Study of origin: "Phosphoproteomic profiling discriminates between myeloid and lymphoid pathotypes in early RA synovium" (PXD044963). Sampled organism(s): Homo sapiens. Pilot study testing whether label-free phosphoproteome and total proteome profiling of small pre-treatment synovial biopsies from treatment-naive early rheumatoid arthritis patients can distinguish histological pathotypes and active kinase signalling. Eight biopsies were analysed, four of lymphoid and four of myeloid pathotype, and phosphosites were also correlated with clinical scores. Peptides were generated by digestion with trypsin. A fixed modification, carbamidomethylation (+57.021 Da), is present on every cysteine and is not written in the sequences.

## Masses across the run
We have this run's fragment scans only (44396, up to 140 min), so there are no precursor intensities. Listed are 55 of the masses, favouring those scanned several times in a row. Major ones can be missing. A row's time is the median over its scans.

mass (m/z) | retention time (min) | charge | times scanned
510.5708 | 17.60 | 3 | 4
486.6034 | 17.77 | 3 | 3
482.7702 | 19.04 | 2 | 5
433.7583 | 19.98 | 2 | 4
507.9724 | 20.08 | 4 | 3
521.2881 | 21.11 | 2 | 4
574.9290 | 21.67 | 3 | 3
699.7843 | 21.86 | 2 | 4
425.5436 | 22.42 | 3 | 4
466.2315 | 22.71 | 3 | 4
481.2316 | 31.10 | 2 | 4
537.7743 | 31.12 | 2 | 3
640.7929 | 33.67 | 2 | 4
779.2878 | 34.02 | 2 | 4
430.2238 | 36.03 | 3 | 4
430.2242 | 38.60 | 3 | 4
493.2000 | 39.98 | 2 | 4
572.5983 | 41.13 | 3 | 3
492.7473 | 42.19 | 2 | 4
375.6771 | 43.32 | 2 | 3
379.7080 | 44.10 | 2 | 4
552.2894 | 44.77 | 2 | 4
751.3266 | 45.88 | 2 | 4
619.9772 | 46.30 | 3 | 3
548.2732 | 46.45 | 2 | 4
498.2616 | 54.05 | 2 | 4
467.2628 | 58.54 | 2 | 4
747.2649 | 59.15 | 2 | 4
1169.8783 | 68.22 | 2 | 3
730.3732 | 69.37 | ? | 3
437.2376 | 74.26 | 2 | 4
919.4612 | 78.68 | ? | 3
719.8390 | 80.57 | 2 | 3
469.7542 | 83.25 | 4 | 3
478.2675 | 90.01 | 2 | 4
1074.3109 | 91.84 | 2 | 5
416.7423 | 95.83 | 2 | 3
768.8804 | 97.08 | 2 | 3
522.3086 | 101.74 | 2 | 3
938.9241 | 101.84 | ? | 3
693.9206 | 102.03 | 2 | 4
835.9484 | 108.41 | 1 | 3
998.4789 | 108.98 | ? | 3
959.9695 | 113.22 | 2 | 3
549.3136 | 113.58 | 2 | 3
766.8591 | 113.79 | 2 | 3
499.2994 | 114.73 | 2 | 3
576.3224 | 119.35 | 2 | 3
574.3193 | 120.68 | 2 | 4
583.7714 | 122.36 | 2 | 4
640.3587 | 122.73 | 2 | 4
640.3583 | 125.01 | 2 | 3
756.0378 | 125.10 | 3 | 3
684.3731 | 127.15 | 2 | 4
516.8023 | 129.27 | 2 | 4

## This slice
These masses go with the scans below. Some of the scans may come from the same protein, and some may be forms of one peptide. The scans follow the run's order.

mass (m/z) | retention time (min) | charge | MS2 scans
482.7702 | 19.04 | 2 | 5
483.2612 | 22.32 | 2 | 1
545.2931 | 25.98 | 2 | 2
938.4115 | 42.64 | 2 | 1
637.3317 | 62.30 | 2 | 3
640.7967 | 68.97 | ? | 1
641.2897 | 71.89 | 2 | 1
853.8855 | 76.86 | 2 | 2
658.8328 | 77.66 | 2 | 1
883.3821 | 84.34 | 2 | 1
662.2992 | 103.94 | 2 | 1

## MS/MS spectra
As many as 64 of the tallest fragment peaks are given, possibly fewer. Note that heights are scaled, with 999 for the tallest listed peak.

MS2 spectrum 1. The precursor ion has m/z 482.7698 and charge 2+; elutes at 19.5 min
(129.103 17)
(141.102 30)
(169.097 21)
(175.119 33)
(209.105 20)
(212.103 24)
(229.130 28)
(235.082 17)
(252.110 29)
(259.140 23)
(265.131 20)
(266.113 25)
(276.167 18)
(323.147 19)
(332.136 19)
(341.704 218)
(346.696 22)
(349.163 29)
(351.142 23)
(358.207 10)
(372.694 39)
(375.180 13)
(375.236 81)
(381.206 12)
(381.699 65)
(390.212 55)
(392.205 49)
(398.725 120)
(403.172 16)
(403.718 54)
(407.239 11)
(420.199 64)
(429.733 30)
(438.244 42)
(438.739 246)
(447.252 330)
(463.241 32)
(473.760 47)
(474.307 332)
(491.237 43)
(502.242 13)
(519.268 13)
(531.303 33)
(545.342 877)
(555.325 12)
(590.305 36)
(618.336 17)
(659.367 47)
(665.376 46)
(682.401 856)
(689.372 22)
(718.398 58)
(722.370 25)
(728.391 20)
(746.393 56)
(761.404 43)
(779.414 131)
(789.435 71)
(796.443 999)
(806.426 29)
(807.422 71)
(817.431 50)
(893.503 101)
Marked peaks:
y1 175.119
y2 276.167
y3 375.236
y4 474.307
y5 545.342
y6 682.401
y6^2 341.704
y7 796.443
y7^2 398.725
y8 893.503
y8^2 447.252
b2 169.097
b4 420.199
b5 491.237
b6 590.305
b7 689.372
y2-17 259.140
y3-17 358.207
y6-17 665.376
y7-17 779.414
y7-17^2 390.212
y8-18^2 438.244
y8-17^2 438.739
b3-18 265.131
b3-17 266.113
b4-17 403.172
a2 141.102
a4 392.205
a5 463.241
prec-18^2 473.760
internal-HA 209.105
internal-PN 212.103
internal-NH 252.110
internal-NHA 323.147
internal-PNH 349.163
internal-HAVV 407.239
internal-PNHAV 519.268
internal-PNHAVV 618.336
ID: APNHAVVTR, 99%

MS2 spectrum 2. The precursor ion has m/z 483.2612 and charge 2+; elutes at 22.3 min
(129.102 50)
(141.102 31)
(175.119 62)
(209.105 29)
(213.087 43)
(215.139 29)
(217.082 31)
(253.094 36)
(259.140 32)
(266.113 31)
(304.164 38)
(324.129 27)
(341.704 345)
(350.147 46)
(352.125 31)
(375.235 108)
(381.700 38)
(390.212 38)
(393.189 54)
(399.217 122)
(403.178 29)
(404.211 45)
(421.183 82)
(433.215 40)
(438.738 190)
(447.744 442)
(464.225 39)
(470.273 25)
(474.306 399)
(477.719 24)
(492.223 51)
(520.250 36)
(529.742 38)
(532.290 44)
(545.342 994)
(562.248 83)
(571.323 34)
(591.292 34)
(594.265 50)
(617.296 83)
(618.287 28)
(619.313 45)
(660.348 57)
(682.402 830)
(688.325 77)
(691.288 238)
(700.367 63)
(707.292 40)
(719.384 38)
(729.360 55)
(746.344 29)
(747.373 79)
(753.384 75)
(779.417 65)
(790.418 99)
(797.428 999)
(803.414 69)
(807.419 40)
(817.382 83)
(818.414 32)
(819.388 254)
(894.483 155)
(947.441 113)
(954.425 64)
Compared with scan 1, the neutral mass is about 0.98 Da heavier. Recurring here: scan 1's y1, y3, y4, y5, y6 and y6^2. Moved by the same mass, divided by the ion's charge: scan 1's b4 to 421.183, b5 to 492.223, b6 to 591.292, y7 to 797.428, y7^2 to 399.217.
Marked peaks:
y1 175.119
y3 375.235
y4 474.306
y5 545.342
y6 682.402
y6^2 341.704
y7 797.428
y7^2 399.217
y8 894.483
y8^2 447.744
b4 421.183
b5 492.223
b6 591.292
y2-17 259.140
y7-18 779.417
y7-18^2 390.212
y8-18^2 438.738
b3-18 266.113
b4-18 403.178
a2 141.102
a4 393.189
a5 464.225
internal-HA 209.105
internal-PN(deam) 213.087
internal-N(deam)H 253.094
internal-N(deam)HA 324.129
internal-PN(deam)H 350.147
internal-PN(deam)HAV 520.250
ID: APN(deam)HAVVTR, 99%

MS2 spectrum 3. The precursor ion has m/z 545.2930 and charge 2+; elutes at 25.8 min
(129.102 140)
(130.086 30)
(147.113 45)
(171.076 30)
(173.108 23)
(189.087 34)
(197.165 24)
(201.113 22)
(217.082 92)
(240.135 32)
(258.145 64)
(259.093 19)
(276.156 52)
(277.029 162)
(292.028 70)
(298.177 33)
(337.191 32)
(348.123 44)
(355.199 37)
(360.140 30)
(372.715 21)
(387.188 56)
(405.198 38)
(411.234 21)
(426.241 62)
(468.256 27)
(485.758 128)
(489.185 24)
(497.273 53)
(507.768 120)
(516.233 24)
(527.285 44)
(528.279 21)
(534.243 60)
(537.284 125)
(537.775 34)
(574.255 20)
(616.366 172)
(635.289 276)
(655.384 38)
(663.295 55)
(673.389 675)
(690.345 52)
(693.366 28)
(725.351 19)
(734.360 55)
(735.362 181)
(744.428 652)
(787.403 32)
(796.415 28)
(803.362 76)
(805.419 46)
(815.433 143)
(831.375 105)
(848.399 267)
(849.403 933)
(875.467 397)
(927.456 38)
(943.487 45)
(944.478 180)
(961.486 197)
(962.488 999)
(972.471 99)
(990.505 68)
Marked peaks:
y1 147.113
y2 276.156
y3 405.198
y4 534.243
y5 635.289
y6 734.360
y7 848.399
y8 961.486
y1-18 129.102
y1-17 130.086
y2-18 258.145
y3-18 387.188
y4-18 516.233
y7-17 831.375
b7-18 796.415
ID: KLNVTEQ(deam)EK, 99%

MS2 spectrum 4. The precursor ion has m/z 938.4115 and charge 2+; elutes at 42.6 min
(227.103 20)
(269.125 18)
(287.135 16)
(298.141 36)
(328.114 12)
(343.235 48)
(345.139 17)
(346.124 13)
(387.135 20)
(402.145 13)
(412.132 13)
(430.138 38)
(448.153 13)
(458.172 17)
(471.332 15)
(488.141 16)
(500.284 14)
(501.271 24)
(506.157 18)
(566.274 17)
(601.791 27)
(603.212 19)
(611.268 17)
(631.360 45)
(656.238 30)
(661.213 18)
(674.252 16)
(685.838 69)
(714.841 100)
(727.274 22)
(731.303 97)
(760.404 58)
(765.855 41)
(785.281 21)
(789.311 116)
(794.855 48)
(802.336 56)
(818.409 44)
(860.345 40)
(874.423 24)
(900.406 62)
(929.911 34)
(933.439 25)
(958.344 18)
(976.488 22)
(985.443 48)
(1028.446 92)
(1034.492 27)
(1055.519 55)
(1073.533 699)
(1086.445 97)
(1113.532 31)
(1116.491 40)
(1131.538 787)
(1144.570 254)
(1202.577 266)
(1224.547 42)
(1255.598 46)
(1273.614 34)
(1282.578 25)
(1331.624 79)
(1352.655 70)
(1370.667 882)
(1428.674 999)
Marked peaks: no ion series assigned
ID: no confident match

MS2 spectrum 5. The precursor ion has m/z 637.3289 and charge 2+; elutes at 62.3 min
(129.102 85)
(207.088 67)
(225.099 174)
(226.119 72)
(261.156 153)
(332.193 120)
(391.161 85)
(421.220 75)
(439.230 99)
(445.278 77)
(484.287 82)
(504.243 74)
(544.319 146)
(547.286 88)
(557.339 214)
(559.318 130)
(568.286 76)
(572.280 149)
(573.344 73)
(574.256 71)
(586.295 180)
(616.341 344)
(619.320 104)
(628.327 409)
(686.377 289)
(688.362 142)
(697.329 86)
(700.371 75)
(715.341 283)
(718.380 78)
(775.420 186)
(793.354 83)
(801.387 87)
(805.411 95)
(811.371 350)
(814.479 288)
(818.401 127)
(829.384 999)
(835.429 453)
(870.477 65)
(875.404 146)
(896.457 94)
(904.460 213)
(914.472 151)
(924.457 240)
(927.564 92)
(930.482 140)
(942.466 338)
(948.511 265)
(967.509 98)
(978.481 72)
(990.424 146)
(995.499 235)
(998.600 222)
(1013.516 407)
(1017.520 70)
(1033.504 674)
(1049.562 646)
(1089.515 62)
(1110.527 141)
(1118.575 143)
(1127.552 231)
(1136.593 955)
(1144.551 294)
Marked peaks:
y2 261.156
y3 332.193
y4 445.278
y5 559.318
y6 688.362
y7 835.429
y8 948.511
y9 1049.562
y10 1136.593
b2 225.099
b4 439.230
b5 586.295
b6 715.341
b7 829.384
b8 942.466
b10 1127.552
y1-18 129.102
y7-17 818.401
y10-18 1118.575
b2-18 207.088
b4-18 421.220
b5-18 568.286
b6-18 697.329
b7-18 811.371
b8-18 924.457
b9-18 995.499
b10-17 1110.527
a7 801.387
a8 914.472
prec-18^2 628.327
internal-FEN 391.161
internal-IFEN 504.243
ID: HSTIFENLANK, 99%

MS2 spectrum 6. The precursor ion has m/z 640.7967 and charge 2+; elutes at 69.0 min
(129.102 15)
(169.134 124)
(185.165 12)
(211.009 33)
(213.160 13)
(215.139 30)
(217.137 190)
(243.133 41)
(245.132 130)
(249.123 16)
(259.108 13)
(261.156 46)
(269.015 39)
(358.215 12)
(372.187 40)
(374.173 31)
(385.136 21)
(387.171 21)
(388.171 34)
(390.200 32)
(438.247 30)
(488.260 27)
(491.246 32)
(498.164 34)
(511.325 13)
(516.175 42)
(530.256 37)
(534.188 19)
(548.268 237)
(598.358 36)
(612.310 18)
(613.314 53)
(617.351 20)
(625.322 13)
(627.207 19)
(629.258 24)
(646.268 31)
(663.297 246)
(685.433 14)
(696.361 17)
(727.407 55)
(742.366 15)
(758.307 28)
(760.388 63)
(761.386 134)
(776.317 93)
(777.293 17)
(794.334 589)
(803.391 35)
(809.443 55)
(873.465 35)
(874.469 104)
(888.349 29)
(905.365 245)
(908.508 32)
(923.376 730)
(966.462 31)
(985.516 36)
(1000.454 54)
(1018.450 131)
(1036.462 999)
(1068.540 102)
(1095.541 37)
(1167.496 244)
Marked peaks:
y2 261.156
y3 390.200
y4 491.246
y5 548.268
y6 663.297
y7 794.334
y8 923.376
y9 1036.462
y10 1167.496
b2 245.132
b3 358.215
y1-18 129.102
y3-18 372.187
y5-18 530.256
y6-17 646.268
y7-18 776.317
y8-18 905.365
y9-18 1018.450
a2 217.137
internal-IE-28 215.139
internal-IE 243.133
internal-MIE 374.173
ID: LMIEMDGTENK, 99%

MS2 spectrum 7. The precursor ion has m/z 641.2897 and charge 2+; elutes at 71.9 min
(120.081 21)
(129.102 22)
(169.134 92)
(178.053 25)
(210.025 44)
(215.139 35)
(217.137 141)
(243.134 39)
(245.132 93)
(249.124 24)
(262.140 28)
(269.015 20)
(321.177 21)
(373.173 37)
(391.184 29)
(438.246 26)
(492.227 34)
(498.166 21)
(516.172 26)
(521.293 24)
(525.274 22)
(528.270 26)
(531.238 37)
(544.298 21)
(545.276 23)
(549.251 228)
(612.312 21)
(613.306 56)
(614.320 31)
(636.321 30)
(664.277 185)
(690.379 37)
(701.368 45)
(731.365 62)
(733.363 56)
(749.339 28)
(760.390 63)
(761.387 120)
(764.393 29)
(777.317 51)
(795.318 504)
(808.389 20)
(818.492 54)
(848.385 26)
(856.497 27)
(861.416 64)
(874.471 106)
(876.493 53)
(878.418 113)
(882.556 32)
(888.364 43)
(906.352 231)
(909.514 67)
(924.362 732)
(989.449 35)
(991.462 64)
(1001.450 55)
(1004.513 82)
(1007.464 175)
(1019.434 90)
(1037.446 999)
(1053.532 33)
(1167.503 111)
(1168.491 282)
Compared with scan 6, the neutral mass is about 0.99 Da heavier. Shared peaks include that scan's b2. Moved by the same mass: that scan's y2 to 262.140, y3 to 391.184, y4 to 492.227, y5 to 549.251, y6 to 664.277.
Marked peaks:
y2 262.140
y3 391.184
y4 492.227
y5 549.251
y6 664.277
y7 795.318
y8 924.362
y9 1037.446
y10 1168.491
b2 245.132
y1-18 129.102
y3-18 373.173
y5-18 531.238
y8-18 906.352
y9-18 1019.434
a2 217.137
internal-IE-28 215.139
internal-IE 243.134
ID: LMIEMDGTEN(deam)K, 99%

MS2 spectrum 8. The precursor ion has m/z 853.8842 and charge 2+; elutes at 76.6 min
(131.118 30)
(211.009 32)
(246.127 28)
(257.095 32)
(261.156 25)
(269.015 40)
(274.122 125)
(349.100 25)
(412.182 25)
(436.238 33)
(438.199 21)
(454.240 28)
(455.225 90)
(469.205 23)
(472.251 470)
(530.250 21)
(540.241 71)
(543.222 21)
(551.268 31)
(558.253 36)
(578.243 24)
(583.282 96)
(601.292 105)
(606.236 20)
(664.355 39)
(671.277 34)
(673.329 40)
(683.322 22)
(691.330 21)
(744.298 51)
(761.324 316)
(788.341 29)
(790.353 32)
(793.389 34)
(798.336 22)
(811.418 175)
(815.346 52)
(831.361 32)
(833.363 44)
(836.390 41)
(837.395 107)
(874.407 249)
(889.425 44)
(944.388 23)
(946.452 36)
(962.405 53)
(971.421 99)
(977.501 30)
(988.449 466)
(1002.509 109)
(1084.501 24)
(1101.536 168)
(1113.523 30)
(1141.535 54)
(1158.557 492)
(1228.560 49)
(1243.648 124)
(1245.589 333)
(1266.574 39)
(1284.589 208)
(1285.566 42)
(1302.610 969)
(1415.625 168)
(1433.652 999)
Marked peaks:
y2 261.156
y4 472.251
y5 601.292
y6 761.324
y7 874.407
y8 988.449
y9 1101.536
y9^2 551.268
y10 1158.557
y11 1245.589
y12 1302.610
y13 1433.652
b2 274.122
b6 606.236
b8 833.363
b9 946.452
y4-18 454.240
y4-17 455.225
y5-18 583.282
y6-17 744.298
y8-17 971.421
y9-17 1084.501
y10-17 1141.535
y11-17 1228.560
y12-18 1284.589
y14-18^2 788.341
b8-18 815.346
a2 246.127
a6 578.243
internal-CMG 349.100
ID: LCMGSGLNLCEPNNK, 99%

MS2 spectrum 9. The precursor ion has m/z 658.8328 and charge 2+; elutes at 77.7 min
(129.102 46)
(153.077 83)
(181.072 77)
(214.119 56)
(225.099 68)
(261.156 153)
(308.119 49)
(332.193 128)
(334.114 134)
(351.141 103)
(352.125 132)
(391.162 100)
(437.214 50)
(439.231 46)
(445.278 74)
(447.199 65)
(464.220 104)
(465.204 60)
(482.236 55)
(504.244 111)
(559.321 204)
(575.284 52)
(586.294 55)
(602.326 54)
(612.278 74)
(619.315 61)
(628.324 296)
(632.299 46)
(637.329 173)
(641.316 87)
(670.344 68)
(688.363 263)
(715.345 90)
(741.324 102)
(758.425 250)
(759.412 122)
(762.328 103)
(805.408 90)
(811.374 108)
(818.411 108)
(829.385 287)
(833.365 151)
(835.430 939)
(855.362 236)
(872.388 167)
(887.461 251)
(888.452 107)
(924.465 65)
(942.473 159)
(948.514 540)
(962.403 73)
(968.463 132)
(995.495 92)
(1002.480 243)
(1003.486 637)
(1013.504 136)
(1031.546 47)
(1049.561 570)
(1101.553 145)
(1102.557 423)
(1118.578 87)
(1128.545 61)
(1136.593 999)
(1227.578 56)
Compared with scan 5, this peptide measures about 43.01 Da heavier. Recurring here: that scan's y3, y4, y5, y6, y7, y8, y9 and y10. Shifted by that mass: scan 5's b4 to 482.236, b7 to 872.388.
Marked peaks:
y2 261.156
y3 332.193
y4 445.278
y5 559.321
y6 688.363
y7 835.430
y8 948.514
y9 1049.561
y10 1136.593
b1 181.072
b4 482.236
b7 872.388
y1-18 129.102
y7-17 818.411
y9-18 1031.546
y10-18 1118.578
b3-18 351.141
b4-18 464.220
b7-17 855.362
a1 153.077
internal-FEN 391.162
internal-IFEN 504.244
ID: (carb)-HSTIFENLANK, 90%

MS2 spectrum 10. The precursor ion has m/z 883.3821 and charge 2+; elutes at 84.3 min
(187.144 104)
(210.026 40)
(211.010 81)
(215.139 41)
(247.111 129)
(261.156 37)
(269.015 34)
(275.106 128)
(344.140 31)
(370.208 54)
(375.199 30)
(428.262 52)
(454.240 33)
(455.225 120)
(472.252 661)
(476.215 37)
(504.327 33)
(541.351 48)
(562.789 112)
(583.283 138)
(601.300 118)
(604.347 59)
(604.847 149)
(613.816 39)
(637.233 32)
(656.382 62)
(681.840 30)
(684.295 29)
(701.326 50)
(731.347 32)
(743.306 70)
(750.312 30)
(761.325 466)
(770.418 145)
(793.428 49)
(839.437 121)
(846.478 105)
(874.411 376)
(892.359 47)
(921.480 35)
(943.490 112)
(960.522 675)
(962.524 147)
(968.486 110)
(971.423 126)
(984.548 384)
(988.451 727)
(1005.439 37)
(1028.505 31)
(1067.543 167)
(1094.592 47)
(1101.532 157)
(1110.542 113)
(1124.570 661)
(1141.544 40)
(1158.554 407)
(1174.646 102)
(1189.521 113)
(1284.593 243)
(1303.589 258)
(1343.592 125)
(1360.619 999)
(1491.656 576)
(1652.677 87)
Relative to scan 8, the neutral mass is about 59.00 Da heavier. Recurring here: scan 8's y2, y4, y5, y6, y7, y8, y9 and y10. Shifted by that mass: that scan's b8 to 892.359, b9 to 1005.439.
Marked peaks:
y2 261.156
y3 375.199
y4 472.252
y5 601.300
y6 761.325
y7 874.411
y8 988.451
y9 1101.532
y10 1158.554
b8 892.359
b9 1005.439
y4-18 454.240
y4-17 455.225
y5-18 583.283
y6-18 743.306
y8-17 971.423
y10-17 1141.544
y12-18 1284.593
ID: (carb)-LCM(ox)GSGLNLCEPNNK, 85%; anything else, 15%

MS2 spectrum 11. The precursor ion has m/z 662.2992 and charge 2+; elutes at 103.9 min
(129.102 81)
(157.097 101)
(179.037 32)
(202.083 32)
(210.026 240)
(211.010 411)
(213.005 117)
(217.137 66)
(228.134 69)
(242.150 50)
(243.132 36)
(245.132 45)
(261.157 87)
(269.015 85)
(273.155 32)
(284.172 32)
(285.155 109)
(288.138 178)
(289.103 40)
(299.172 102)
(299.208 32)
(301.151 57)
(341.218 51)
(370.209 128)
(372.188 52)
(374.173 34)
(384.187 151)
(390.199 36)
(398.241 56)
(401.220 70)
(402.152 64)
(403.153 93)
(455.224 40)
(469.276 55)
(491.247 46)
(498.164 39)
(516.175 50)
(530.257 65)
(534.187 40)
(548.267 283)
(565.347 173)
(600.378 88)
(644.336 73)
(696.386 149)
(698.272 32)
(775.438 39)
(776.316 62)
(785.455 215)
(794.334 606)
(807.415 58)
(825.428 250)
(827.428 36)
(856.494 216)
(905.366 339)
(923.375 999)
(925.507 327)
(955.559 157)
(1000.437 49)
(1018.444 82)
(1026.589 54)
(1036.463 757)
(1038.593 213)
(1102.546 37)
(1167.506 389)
Relative to scan 6, this peptide measures about 43.01 Da heavier. The peaks in common include that scan's y2, y3, y4, y5, y7, y8, y9 and y10. Shifted by that mass: scan 6's b2 to 288.138, b3 to 401.220.
Marked peaks:
y2 261.157
y3 390.199
y4 491.247
y5 548.267
y7 794.334
y8 923.375
y9 1036.463
y10 1167.506
b1 157.097
b2 288.138
b3 401.220
y3-18 372.188
y8-18 905.366
y9-18 1018.444
a1 129.102
internal-MI-28 217.137
internal-IE 243.132
internal-MI 245.132
internal-MIE 374.173
ID: (carb)-LMIEMDGTENK, 85%; anything else, 15%

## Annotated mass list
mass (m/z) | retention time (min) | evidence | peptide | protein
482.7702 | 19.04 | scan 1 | APNHAVVTR | TF
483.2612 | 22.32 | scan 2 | APN(deam)HAVVTR | TF
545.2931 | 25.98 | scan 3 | KLNVTEQ(deam)EK | ENO1
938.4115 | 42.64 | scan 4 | unknown | -
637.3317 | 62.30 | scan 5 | HSTIFENLANK | TF
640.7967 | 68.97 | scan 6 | LMIEMDGTENK | ENO1
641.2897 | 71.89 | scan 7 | LMIEMDGTEN(deam)K | ENO1
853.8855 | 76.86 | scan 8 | LCMGSGLNLCEPNNK | TF
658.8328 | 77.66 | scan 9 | (carb)-HSTIFENLANK | TF
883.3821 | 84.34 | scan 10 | (carb)-LCM(ox)GSGLNLCEPNNK | TF
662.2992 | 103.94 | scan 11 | (carb)-LMIEMDGTENK | ENO1

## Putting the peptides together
- Scans 1, 2, 5, 8, 9 and 10: 3 peptides of Serotransferrin (TF, P02787). These scans cover residues 226-236, 516-530 and 601-609 of its 698 residues.
- Scans 3, 6, 7 and 11: 2 peptides of Alpha-enolase (ENO1, P06733). These scans cover residues 81-89 and 93-103 of its 434 residues.